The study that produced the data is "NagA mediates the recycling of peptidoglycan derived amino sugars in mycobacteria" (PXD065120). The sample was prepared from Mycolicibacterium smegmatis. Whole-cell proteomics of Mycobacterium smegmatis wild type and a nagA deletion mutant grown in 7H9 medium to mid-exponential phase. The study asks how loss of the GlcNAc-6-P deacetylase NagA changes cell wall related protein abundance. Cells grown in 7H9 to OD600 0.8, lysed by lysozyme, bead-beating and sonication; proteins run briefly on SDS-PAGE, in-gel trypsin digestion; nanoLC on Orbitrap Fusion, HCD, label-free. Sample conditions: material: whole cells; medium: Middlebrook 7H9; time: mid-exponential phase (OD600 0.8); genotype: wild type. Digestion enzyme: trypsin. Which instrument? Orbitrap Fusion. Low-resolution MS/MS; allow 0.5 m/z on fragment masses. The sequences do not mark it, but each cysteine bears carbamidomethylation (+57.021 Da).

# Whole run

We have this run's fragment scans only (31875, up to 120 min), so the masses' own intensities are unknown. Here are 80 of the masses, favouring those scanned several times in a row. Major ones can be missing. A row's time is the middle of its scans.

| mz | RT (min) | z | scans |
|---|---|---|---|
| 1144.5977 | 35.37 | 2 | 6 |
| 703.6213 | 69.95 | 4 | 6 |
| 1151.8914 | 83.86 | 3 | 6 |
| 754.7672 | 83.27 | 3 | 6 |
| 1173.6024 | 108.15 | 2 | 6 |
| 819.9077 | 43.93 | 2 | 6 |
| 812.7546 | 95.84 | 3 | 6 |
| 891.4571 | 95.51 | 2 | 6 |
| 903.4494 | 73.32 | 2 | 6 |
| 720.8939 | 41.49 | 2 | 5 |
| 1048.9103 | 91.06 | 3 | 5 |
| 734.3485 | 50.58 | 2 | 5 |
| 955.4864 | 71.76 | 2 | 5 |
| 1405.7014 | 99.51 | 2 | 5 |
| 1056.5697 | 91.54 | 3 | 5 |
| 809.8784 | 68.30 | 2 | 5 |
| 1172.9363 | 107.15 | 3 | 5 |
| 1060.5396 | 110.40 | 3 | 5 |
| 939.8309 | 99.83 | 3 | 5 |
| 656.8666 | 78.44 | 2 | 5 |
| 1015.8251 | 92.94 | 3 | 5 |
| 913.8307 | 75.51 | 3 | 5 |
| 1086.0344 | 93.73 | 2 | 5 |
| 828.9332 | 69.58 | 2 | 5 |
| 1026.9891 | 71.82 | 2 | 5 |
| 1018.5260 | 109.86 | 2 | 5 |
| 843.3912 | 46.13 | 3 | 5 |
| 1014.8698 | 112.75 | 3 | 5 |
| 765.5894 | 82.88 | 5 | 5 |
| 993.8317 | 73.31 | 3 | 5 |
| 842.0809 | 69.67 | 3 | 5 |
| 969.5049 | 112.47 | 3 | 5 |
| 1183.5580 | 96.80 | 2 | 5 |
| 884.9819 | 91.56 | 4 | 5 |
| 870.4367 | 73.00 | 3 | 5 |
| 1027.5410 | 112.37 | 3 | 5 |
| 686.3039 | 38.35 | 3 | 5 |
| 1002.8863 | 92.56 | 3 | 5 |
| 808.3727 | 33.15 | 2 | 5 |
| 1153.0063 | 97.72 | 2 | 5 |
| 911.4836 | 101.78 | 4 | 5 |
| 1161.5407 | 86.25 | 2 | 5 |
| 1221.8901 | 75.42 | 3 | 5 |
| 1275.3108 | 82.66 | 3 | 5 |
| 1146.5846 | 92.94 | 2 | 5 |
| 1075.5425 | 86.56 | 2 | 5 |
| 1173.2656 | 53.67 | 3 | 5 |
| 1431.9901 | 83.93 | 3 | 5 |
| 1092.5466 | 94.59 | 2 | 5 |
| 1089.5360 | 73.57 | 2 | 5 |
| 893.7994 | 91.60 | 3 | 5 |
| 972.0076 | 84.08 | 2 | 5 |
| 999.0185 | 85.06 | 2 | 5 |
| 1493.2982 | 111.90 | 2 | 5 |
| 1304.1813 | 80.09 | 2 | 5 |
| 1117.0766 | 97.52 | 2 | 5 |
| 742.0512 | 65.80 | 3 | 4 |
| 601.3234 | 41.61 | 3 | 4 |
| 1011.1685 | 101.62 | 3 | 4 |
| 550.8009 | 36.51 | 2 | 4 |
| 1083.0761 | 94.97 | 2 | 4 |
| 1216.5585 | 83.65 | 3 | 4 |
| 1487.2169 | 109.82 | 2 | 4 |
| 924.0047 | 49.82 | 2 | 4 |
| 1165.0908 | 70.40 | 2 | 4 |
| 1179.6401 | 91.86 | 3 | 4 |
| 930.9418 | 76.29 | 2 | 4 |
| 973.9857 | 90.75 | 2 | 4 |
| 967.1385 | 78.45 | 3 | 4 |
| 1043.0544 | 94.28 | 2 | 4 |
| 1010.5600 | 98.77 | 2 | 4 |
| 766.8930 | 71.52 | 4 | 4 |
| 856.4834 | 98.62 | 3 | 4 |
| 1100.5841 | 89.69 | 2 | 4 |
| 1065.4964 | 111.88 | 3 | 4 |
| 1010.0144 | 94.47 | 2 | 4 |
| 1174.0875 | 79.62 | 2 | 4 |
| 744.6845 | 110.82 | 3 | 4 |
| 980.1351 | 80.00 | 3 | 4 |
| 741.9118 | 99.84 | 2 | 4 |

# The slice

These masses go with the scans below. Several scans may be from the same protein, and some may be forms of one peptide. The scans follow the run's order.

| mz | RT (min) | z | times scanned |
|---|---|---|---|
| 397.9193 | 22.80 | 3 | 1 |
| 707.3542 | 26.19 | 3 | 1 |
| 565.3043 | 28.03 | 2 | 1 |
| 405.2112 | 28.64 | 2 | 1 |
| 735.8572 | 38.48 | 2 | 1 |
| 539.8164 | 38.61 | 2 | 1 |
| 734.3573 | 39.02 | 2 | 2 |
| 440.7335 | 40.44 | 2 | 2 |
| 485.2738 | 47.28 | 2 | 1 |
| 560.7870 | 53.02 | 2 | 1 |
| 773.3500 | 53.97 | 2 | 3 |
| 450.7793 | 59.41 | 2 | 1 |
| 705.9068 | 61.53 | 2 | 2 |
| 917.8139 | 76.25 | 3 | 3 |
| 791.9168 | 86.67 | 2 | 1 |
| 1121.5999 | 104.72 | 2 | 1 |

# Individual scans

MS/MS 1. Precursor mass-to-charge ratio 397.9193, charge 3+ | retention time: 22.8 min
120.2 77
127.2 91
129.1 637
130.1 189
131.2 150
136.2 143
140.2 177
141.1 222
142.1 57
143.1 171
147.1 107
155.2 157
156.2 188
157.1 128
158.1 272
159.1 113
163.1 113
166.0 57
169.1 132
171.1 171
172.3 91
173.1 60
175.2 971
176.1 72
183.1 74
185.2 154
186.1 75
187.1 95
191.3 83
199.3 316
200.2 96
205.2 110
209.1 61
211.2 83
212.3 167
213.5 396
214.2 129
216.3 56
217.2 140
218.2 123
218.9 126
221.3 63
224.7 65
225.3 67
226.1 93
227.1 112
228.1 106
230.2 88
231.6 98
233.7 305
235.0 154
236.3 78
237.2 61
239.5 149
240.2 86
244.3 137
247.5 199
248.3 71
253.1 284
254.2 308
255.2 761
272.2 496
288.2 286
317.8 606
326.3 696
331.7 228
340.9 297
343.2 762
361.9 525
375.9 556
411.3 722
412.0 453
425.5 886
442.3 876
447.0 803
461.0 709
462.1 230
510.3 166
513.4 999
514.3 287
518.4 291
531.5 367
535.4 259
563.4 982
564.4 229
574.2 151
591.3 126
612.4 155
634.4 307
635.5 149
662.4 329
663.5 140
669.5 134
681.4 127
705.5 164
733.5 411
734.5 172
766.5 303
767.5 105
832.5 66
Shortlist:
  LRRPGVAVAPR	near certain, 99%
Protein: DNA 3'-5' helicase (MSMEI_5776, I7GFW3)
Fragment ions:
y1	175.2
y5-H2O++	248.3
y2-H2O	254.2
y2	272.2
y3	343.2
b7++	375.9
b8++	425.5
y4	442.3
b9++	461.0
y5	513.4
y5 iso1	514.3
y6	612.4
y7	669.5
y8	766.5
y8 iso1	767.5
b8-NH3	832.5

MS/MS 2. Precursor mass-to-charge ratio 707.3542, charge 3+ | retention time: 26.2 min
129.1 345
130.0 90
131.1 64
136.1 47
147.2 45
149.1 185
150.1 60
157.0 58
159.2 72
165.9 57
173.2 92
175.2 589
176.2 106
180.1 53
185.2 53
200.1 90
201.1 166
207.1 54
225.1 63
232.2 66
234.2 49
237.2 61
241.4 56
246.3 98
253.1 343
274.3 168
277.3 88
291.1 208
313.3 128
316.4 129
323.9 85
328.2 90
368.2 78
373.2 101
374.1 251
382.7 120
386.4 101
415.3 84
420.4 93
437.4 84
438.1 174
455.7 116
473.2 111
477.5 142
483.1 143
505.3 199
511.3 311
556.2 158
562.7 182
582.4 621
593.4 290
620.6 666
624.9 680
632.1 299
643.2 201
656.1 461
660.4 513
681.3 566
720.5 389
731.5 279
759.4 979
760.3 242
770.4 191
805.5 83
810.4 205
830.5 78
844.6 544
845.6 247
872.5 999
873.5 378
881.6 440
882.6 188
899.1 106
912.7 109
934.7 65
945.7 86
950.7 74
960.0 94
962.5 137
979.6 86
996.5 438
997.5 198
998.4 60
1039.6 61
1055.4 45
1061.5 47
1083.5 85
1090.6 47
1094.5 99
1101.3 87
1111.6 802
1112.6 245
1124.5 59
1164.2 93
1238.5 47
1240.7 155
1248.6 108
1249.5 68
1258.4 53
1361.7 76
Shortlist:
  TRDSSLVIHDDAEVAHAQR	near certain, 99%
Protein: Medium/long-chain-fatty-acid--[acyl-carrier-protein] ligase MbtM (mbtM, A0QUA1)
Fragment ions:
y1	175.2
b5++	274.3
b3	373.2
y3	374.1
b9++	505.3
y4	511.3
y10++	556.2
b10++	562.7
y5	582.4
b11++	620.6
y11++	624.9
b12++	656.1
b6	660.4
y6 or y12++	681.3
b13++	720.5
b7	759.4
b7 iso1	760.3
b15++	805.5
y7	810.4
b8	872.5
b8 iso1	873.5
y8	881.6
y8 iso1	882.6
y9	996.5
y9 iso1	997.5
y10	1111.6
y10 iso1	1112.6
b10	1124.5
y11	1248.6
y11 iso1	1249.5
y12	1361.7

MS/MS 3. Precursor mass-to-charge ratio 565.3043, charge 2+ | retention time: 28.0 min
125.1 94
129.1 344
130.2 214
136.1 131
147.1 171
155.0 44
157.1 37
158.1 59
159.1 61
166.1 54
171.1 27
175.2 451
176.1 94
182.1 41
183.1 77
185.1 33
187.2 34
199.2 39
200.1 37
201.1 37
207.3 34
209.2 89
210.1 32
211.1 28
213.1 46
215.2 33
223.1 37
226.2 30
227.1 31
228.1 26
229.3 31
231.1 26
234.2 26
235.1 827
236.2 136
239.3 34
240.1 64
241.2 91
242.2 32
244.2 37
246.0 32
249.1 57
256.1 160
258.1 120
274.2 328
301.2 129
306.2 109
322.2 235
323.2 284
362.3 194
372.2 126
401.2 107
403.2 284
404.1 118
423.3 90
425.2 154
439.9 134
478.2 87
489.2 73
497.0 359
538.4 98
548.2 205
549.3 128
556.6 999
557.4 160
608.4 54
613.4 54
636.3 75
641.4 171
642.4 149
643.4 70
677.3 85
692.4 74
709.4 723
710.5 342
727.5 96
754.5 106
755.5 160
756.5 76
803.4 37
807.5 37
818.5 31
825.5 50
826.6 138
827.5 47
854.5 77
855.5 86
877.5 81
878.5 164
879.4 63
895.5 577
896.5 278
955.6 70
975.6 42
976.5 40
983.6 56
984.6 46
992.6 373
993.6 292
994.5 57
Shortlist:
  HPWGQVHLR	near certain, 99%
Protein: Medium/long-chain-fatty-acid--[acyl-carrier-protein] ligase MbtM (mbtM, A0QUA1)
Fragment ions:
y1-H2O	157.1
y1-NH3	158.1
Imm-W	159.1
y1	175.2
b2	235.1
b3-H2O	403.2
y3	425.2
b4	478.2
y8++	497.0
prec-H2O++	556.6
a6	677.3
y6-NH3	692.4
y6	709.4
y6 iso1	710.5
b7-NH3	825.5
y7-NH3	878.5
y7-NH3 iso1	879.4
y7	895.5
y7 iso1	896.5
b8	955.6
y8-NH3	975.6
y8	992.6
y8 iso1	993.6

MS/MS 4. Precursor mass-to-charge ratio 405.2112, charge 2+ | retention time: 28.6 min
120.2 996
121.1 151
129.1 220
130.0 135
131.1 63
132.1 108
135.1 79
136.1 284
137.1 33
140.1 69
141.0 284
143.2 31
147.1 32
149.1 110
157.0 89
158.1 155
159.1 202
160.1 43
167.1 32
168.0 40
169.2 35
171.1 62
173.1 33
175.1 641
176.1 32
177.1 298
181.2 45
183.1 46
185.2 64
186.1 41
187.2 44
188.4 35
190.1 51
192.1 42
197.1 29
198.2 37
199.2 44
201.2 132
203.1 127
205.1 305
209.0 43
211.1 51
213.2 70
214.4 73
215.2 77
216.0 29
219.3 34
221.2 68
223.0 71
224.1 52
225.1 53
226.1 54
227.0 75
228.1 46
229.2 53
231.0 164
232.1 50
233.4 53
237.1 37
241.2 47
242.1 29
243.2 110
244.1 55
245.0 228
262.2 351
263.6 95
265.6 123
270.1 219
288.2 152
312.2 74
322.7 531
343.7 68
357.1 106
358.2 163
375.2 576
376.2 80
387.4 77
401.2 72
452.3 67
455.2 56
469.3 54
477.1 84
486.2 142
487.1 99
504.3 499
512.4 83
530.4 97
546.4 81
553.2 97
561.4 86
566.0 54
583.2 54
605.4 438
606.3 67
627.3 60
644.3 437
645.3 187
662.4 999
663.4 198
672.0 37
Shortlist:
  FGTELSR	near certain, 99%
Protein: Medium/long-chain-fatty-acid--[acyl-carrier-protein] ligase MbtM (mbtM, A0QUA1)
Fragment ions:
y1-NH3	158.1
y1	175.1
a2	177.1
b2-H2O	187.2
b2	205.1
y2	262.2
b3-H2O	288.2
y3-NH3	358.2
y3	375.2
y3 iso1	376.2
y4	504.3
y5	605.4
y5 iso1	606.3
y6	662.4
y6 iso1	663.4

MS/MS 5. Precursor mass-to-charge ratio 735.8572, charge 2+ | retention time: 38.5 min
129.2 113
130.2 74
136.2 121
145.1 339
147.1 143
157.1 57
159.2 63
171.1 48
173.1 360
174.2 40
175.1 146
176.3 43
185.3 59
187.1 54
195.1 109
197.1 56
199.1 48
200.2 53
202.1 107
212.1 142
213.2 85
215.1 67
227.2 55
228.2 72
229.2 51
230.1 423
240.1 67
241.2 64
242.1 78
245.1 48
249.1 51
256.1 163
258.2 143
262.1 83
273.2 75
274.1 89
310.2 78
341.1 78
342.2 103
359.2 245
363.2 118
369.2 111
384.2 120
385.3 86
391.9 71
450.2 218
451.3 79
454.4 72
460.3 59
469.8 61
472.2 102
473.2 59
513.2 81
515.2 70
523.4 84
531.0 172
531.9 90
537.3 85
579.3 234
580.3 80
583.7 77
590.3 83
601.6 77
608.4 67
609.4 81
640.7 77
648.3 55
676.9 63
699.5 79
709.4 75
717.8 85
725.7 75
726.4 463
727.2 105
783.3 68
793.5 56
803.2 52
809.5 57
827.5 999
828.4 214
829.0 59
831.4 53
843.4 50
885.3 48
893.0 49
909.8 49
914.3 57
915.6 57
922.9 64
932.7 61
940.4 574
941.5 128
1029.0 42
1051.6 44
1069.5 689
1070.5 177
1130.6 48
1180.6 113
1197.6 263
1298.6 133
Shortlist:
  TATQEITFESTSR	near certain, 99%
Protein: 2-hydroxy-6-ketonona-2,4-dienedioic acid hydrolase (MSMEG_6037, A0R523)
Fragment ions:
a2	145.1
y1-H2O	157.1
b2	173.1
y1	175.1
y2-NH3	245.1
b3-H2O	256.1
y2	262.1
b3	274.1
y3	363.2
b4-H2O	384.2
y4	450.2
y4 iso1	451.3
b5-H2O	513.2
y5	579.3
y5 iso1	580.3
y10-H2O++	590.3
y6-NH3	709.4
y6	726.4
y6 iso1	727.2
y7-H2O	809.5
y7	827.5
y7 iso1	828.4
y8	940.4
y8 iso1	941.5
y9-H2O	1051.6
y9	1069.5
y9 iso1	1070.5
y10-NH3	1180.6
y10	1197.6
y11	1298.6

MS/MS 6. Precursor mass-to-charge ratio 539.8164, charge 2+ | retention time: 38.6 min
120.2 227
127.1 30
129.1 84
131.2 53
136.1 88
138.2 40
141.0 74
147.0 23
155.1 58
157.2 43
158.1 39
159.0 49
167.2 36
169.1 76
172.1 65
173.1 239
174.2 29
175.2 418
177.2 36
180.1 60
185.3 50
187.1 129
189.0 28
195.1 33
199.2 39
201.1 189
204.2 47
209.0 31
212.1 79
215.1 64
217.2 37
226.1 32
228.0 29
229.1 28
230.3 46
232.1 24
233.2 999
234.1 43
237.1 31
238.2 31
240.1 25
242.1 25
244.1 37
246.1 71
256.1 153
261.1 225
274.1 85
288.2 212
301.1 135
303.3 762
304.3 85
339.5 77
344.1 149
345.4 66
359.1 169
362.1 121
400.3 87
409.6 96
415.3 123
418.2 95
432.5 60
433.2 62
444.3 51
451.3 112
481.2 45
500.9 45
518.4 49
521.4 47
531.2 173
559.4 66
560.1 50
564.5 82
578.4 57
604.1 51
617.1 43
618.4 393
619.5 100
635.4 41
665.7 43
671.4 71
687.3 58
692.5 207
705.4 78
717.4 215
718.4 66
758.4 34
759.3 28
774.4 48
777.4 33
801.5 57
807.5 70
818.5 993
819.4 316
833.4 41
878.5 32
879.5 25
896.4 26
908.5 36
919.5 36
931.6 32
Shortlist:
  FITVSLDKR	near certain, 99%
Protein: DUF3830 domain-containing protein (MSMEG_2498, A0QV99)
Fragment ions:
y1-H2O	157.2
y1	175.2
a2	233.2
b2	261.1
y2	303.3
b3-H2O	344.1
y6++	359.1
b3	362.1
y3-H2O	400.3
y3	418.2
y5	618.4
y5 iso1	619.5
y6	717.4
y6 iso1	718.4
b7-H2O	758.4
y7-NH3	801.5
y7	818.5
y7 iso1	819.4
y8	931.6

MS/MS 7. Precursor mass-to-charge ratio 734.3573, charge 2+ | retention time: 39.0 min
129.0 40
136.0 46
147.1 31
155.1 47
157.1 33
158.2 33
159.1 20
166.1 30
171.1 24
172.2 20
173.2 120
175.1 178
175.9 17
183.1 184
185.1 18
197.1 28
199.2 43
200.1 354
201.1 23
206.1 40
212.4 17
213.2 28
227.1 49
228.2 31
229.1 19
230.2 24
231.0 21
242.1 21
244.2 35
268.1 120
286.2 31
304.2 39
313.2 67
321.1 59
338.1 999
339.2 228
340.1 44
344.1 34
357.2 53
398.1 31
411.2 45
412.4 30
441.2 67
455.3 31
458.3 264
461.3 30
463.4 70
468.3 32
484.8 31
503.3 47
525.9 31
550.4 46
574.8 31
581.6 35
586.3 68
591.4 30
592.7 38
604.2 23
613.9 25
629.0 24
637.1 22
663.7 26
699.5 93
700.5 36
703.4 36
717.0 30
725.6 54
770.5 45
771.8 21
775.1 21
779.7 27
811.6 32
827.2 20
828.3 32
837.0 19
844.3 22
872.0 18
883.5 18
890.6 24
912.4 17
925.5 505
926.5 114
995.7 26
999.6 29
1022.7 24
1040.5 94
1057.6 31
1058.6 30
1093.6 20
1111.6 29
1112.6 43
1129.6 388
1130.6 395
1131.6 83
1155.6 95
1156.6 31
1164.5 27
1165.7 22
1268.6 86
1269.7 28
Shortlist:
  AQLDDPELQPGER	near certain, 99%
Protein: DNA 3'-5' helicase (MSMEI_5776, I7GFW3)
Fragment ions:
y1-H2O	157.1
y1-NH3	158.2
y1	175.1
b2-NH3	183.1
b2	200.1
y2-H2O	286.2
y2	304.2
b3	313.2
b4-NH3	411.2
y4-NH3	441.2
y4	458.3
y5	586.3
y6	699.5
y6 iso1	700.5
y8	925.5
y8 iso1	926.5
y9	1040.5
y10	1155.6
y10 iso1	1156.6
b11	1164.5
b11 iso1	1165.7
y11	1268.6
y11 iso1	1269.7

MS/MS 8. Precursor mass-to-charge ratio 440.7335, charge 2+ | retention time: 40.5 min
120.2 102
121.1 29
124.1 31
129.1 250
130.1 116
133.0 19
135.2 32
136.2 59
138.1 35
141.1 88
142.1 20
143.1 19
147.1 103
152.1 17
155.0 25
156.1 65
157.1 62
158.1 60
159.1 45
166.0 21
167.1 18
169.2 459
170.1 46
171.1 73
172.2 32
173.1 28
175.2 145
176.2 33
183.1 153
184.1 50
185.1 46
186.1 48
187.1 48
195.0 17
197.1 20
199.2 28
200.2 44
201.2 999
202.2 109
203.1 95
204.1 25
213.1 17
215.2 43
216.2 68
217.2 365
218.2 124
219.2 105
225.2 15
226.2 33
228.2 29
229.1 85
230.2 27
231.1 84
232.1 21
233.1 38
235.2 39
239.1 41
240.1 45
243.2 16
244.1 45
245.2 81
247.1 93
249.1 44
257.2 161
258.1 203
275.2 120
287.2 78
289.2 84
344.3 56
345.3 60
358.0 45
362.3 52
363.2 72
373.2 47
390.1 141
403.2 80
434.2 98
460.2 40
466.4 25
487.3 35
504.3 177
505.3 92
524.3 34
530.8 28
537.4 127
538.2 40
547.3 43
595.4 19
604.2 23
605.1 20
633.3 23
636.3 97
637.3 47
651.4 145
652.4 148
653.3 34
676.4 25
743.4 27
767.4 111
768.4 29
Shortlist:
  IMVFDQK	near certain, 99%
Protein: 2-hydroxy-6-ketonona-2,4-dienedioic acid hydrolase (MSMEG_6037, A0R523)
Fragment ions:
Imm-F	120.2
y1-H2O	129.1
y1	147.1
a2	217.2
b2	245.2
y2-H2O	257.2
y2-NH3	258.1
y2	275.2
y3	390.1
y4	537.4
y4 iso1	538.2
y5	636.3
y5 iso1	637.3
y6	767.4
y6 iso1	768.4

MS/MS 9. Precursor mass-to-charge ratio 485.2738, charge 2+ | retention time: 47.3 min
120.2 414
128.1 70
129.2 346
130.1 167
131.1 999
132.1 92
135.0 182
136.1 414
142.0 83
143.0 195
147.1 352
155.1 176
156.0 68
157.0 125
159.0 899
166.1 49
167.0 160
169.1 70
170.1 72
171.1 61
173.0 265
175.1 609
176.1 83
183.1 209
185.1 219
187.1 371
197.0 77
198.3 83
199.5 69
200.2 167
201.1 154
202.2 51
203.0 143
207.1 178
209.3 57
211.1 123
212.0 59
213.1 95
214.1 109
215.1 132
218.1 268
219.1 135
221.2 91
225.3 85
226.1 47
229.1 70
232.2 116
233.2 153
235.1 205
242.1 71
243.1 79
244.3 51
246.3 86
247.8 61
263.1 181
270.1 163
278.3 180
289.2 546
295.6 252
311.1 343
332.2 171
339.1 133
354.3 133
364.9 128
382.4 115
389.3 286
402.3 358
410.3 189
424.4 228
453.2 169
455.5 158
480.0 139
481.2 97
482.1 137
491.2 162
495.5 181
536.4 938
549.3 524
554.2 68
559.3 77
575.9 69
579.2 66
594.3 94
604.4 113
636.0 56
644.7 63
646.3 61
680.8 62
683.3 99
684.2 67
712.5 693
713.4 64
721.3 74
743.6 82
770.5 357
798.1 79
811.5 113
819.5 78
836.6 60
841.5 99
Shortlist:
  SAVYFIAAK	near certain, 99%
Protein: DNA 3'-5' helicase (MSMEI_5776, I7GFW3)
Fragment ions:
Imm-F	120.2
y1-H2O	129.2
a2	131.1
Imm-Y	136.1
y1	147.1
b2	159.0
y2-H2O	200.2
y2	218.1
y3	289.2
y4	402.3
y5	549.3
y6	712.5
y6 iso1	713.4
y7	811.5

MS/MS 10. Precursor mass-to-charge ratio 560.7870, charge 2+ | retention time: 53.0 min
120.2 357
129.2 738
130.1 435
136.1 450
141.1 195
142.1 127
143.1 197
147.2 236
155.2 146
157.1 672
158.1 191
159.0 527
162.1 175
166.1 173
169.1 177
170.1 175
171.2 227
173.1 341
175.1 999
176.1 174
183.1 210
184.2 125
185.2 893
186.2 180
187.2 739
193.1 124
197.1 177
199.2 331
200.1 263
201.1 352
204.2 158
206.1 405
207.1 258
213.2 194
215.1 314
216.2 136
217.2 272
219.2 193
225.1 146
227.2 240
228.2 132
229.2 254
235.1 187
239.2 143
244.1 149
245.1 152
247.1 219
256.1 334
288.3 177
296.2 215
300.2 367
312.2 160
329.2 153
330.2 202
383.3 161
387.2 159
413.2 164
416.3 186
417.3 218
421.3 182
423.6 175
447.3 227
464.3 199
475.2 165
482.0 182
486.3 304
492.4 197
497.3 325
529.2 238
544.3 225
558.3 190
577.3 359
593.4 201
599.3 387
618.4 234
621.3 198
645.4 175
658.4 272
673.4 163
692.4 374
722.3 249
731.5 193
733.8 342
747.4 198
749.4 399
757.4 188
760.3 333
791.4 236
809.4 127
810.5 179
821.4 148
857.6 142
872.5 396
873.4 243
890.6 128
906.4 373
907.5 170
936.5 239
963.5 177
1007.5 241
Shortlist:
  LTDVDLSAMR	near certain, 99%
Protein: Medium/long-chain-fatty-acid--[acyl-carrier-protein] ligase MbtM (mbtM, A0QUA1)
Fragment ions:
y1-H2O	157.1
y1	175.1
a2	187.2
b2-H2O	197.1
b2	215.1
b3-H2O	312.2
b3	330.2
y4	464.3
b5	544.3
y5	577.3
y6	692.4
y7	791.4
y8	906.4
y8 iso1	907.5
y9	1007.5

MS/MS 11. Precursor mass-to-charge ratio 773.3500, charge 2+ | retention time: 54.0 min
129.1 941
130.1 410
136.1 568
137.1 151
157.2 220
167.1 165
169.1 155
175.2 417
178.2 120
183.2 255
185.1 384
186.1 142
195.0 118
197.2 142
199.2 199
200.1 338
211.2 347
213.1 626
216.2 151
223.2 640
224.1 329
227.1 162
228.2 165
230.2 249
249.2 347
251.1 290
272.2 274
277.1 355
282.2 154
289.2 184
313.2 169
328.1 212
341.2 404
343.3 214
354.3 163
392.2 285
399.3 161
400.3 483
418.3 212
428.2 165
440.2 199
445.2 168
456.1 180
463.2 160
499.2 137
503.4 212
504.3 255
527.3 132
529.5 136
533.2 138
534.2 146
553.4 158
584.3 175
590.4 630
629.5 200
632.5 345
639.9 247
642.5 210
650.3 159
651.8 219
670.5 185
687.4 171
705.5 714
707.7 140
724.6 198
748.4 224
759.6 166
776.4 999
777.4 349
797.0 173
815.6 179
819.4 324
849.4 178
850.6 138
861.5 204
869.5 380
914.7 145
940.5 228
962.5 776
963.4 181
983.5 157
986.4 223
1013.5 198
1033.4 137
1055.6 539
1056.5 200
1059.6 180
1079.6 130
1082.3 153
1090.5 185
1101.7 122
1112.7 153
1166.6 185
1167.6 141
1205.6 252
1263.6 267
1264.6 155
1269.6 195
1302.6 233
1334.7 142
Shortlist:
  GADPDQWADSTLNR	near certain, 99%
Protein: Medium/long-chain-fatty-acid--[acyl-carrier-protein] ligase MbtM (mbtM, A0QUA1)
Fragment ions:
b2	129.1
y1-H2O	157.2
y1	175.2
a3	216.2
y2-NH3	272.2
y2	289.2
a4	313.2
b4	341.2
a5	428.2
b5	456.1
y4	503.4
b6	584.3
y5	590.4
y6-H2O	687.4
y6	705.5
y7	776.4
y7 iso1	777.4
y8	962.5
y8 iso1	963.4
y9	1090.5
y10	1205.6
y11	1302.6

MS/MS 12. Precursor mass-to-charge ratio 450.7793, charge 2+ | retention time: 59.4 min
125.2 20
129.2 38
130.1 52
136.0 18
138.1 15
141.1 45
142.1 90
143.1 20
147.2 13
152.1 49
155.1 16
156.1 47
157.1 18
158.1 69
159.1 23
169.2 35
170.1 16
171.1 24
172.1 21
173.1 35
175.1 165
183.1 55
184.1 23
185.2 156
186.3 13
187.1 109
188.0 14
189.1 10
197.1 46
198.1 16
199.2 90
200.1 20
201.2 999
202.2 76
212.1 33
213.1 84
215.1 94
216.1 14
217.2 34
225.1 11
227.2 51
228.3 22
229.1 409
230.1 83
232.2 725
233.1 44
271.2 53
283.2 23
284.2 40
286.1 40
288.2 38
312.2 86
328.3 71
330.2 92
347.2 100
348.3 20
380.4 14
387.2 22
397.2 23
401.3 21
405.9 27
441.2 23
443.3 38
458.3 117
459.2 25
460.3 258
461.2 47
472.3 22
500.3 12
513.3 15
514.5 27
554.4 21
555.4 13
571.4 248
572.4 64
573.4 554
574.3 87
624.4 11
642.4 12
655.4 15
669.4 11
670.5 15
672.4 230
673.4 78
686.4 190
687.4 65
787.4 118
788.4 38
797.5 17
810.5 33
Shortlist:
  LTDLGILR	near certain, 98%
Protein: DNA 3'-5' helicase (MSMEI_5776, I7GFW3)
Fragment ions:
y1-NH3	158.1
y1	175.1
a2	187.1
b2-H2O	197.1
b2	215.1
y2-NH3	271.2
y2	288.2
b3-H2O	312.2
b3	330.2
y3	401.3
b4	443.3
y4	458.3
y4 iso1	459.2
y5-NH3	554.4
y5	571.4
y5 iso1	572.4
y6	686.4
y6 iso1	687.4
y7	787.4
y7 iso1	788.4

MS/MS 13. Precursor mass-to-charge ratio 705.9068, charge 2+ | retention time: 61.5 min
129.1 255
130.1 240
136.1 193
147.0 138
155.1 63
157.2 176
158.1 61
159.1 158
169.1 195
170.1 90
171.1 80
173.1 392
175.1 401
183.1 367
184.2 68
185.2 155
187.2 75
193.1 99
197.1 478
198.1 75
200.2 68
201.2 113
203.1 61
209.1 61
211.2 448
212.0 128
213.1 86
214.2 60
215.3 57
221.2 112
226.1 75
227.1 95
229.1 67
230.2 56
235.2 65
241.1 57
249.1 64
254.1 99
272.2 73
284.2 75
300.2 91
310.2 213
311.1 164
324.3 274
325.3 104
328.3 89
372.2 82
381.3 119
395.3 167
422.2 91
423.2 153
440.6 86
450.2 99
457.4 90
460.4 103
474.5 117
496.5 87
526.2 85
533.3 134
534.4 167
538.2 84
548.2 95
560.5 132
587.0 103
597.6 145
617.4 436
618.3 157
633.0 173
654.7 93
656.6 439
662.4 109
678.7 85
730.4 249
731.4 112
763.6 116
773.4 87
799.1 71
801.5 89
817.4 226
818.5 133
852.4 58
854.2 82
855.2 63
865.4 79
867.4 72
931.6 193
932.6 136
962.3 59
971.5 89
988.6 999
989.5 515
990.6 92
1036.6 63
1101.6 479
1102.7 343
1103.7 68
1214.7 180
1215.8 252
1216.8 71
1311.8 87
Shortlist:
  VPLLGNSLGGGTAVR	near certain, 99%
Protein: 2-hydroxy-6-ketonona-2,4-dienedioic acid hydrolase (MSMEG_6037, A0R523)
Fragment ions:
y1-H2O	157.2
a2	169.1
y1	175.1
b2	197.1
b3	310.2
a4	395.3
y6	560.5
y7	617.4
y7 iso1	618.3
y14++	656.6
y8	730.4
y8 iso1	731.4
y9	817.4
y9 iso1	818.5
y10	931.6
y10 iso1	932.6
y11-NH3	971.5
y11	988.6
y11 iso1	989.5
y12	1101.6
y12 iso1	1102.7
y13	1214.7
y14	1311.8

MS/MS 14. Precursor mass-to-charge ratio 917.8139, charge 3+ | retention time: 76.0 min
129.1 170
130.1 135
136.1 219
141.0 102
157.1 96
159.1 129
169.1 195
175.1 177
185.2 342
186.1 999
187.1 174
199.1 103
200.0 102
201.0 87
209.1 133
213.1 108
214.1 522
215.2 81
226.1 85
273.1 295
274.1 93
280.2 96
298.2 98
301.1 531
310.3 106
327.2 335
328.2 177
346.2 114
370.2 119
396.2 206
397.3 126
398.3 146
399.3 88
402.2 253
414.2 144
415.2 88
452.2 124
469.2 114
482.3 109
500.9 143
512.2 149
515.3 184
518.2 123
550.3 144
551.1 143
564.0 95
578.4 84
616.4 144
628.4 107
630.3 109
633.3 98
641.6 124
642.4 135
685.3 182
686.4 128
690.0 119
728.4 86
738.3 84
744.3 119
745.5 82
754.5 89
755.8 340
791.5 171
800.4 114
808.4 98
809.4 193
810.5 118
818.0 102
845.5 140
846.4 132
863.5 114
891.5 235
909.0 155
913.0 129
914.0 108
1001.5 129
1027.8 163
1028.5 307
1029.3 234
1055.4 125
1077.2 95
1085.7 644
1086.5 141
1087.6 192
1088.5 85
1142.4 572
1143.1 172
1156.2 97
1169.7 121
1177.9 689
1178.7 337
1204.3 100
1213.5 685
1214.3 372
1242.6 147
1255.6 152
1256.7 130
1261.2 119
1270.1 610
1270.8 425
Shortlist:
  NVLAALDTERPQSTPALETQVDLNR	near certain, 99%
Protein: DNA 3'-5' helicase (MSMEI_5776, I7GFW3)
Fragment ions:
y1	175.1
a2	186.1
b2	214.1
b3	327.2
b4	398.3
y3	402.2
b5-NH3	452.2
b5	469.2
y5	616.4
y6	744.3
y7	845.5
y16++	913.0
y18++	1028.5
y19++	1085.7
y9	1087.6
y9 iso1	1088.5
y20++	1142.4
y21++	1177.9
y22++	1213.5
y11	1255.6
y11 iso1	1256.7
y23++	1270.1

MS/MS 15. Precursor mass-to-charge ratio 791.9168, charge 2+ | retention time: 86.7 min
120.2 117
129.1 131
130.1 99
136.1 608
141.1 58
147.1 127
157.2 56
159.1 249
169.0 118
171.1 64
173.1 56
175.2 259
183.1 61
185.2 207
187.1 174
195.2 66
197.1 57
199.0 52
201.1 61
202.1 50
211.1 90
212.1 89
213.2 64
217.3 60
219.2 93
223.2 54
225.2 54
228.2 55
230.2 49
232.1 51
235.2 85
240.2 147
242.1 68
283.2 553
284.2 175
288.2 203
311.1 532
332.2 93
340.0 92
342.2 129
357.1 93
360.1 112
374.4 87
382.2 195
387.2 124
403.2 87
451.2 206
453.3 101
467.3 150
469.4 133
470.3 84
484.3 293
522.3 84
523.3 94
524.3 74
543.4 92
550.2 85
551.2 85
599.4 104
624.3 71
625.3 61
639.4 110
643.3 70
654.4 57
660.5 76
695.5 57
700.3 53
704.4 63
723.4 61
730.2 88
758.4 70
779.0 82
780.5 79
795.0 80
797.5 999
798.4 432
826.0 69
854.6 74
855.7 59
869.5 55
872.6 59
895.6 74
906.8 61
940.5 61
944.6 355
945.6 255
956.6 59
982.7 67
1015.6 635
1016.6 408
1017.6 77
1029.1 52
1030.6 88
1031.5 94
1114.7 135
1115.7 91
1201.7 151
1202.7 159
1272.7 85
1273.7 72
Shortlist:
  YFASVAFPSEPLVR	near certain, 99%
Protein: DNA 3'-5' helicase (MSMEI_5776, I7GFW3)
Fragment ions:
Imm-F	120.2
y1-H2O	157.2
y1	175.2
a2	283.2
b2	311.1
b3	382.2
y3	387.2
b4-H2O	451.2
y4-NH3	467.3
b4	469.4
y4	484.3
b5-H2O	550.2
b6	639.4
y6	700.3
a7	758.4
y7-NH3	780.5
y7	797.5
y7 iso1	798.4
y8	944.6
y8 iso1	945.6
y9	1015.6
y9 iso1	1016.6
y10	1114.7
y10 iso1	1115.7
y11	1201.7
y12	1272.7
y12 iso1	1273.7

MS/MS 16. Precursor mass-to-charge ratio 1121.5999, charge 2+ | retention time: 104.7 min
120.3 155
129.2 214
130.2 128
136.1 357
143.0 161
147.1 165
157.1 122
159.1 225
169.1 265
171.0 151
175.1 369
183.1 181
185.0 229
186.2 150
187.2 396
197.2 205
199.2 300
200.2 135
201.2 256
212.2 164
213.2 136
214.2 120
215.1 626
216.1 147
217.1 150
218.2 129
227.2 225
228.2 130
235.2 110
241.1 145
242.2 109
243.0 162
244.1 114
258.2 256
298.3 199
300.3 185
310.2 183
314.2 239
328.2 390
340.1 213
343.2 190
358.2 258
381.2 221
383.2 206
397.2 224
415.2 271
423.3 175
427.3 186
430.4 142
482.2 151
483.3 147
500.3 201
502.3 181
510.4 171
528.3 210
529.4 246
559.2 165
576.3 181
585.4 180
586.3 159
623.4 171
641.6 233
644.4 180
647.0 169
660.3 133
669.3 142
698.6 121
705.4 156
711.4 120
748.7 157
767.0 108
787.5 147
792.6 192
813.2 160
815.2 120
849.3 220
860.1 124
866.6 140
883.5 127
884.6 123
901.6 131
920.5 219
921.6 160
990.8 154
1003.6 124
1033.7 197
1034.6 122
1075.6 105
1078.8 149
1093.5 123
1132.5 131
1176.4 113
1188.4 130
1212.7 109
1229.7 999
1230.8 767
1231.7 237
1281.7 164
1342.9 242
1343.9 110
Shortlist:
  TLIAELGSDIPVLATTATANDR	near certain, 99%
Protein: DNA 3'-5' helicase (MSMEI_5776, I7GFW3)
Fragment ions:
y1-H2O	157.1
y1	175.1
a2	187.2
b2-H2O	197.2
b2	215.1
a3	300.3
b3-H2O	310.2
b3	328.2
b4-H2O	381.2
a5	500.3
b5-H2O	510.4
b5	528.3
y5	576.3
b6-H2O	623.4
b7	698.6
y9	920.5
y9 iso1	921.6
y10	1033.7
y10 iso1	1034.6
y11	1132.5
y12	1229.7
y12 iso1	1230.8
y13	1342.9
y13 iso1	1343.9

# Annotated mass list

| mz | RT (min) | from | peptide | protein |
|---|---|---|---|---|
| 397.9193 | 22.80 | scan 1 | LRRPGVAVAPR | DNA 3'-5' helicase (I7GFW3) |
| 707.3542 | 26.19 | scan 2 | TRDSSLVIHDDAEVAHAQR | mbtM |
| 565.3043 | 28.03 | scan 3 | HPWGQVHLR | mbtM |
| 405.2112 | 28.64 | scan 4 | FGTELSR | mbtM |
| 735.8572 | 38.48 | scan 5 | TATQEITFESTSR | 2-hydroxy-6-ketonona-2,4-dienedioic acid hydrolase (A0R523) |
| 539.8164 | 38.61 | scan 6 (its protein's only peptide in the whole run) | FITVSLDKR | DUF3830 domain-containing protein (A0QV99) (rests on one peptide) |
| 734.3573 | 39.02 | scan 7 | AQLDDPELQPGER | DNA 3'-5' helicase (I7GFW3) |
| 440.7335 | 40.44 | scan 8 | IMVFDQK | 2-hydroxy-6-ketonona-2,4-dienedioic acid hydrolase (A0R523) |
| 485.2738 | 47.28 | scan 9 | SAVYFIAAK | DNA 3'-5' helicase (I7GFW3) |
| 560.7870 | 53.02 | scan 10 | LTDVDLSAMR | mbtM |
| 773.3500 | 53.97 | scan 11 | GADPDQWADSTLNR | mbtM |
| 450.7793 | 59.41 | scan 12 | LTDLGILR | DNA 3'-5' helicase (I7GFW3) |
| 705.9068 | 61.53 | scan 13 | VPLLGNSLGGGTAVR | 2-hydroxy-6-ketonona-2,4-dienedioic acid hydrolase (A0R523) |
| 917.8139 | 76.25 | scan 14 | NVLAALDTERPQSTPALETQVDLNR | DNA 3'-5' helicase (I7GFW3) |
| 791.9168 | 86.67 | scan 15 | YFASVAFPSEPLVR | DNA 3'-5' helicase (I7GFW3) |
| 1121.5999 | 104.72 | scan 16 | TLIAELGSDIPVLATTATANDR | DNA 3'-5' helicase (I7GFW3) |

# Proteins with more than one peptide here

- Scans 1, 7, 9, 12, 14, 15 and 16: 7 peptides of DNA 3'-5' helicase (MSMEI_5776, I7GFW3). These scans cover residues 50-58, 169-190, 357-395, 462-474, 502-512 and 612-619 of its 691 residues.
- Scans 2, 3, 4, 10 and 11: 5 peptides of Medium/long-chain-fatty-acid--[acyl-carrier-protein] ligase MbtM (mbtM, A0QUA1). These scans cover residues 32-40, 89-102, 123-141, 265-274 and 291-297 of its 526 residues.
- Scans 5, 8 and 13: 3 peptides of 2-hydroxy-6-ketonona-2,4-dienedioic acid hydrolase (MSMEG_6037, A0R523). These scans cover residues 3-15, 111-125 and 179-185 of its 292 residues.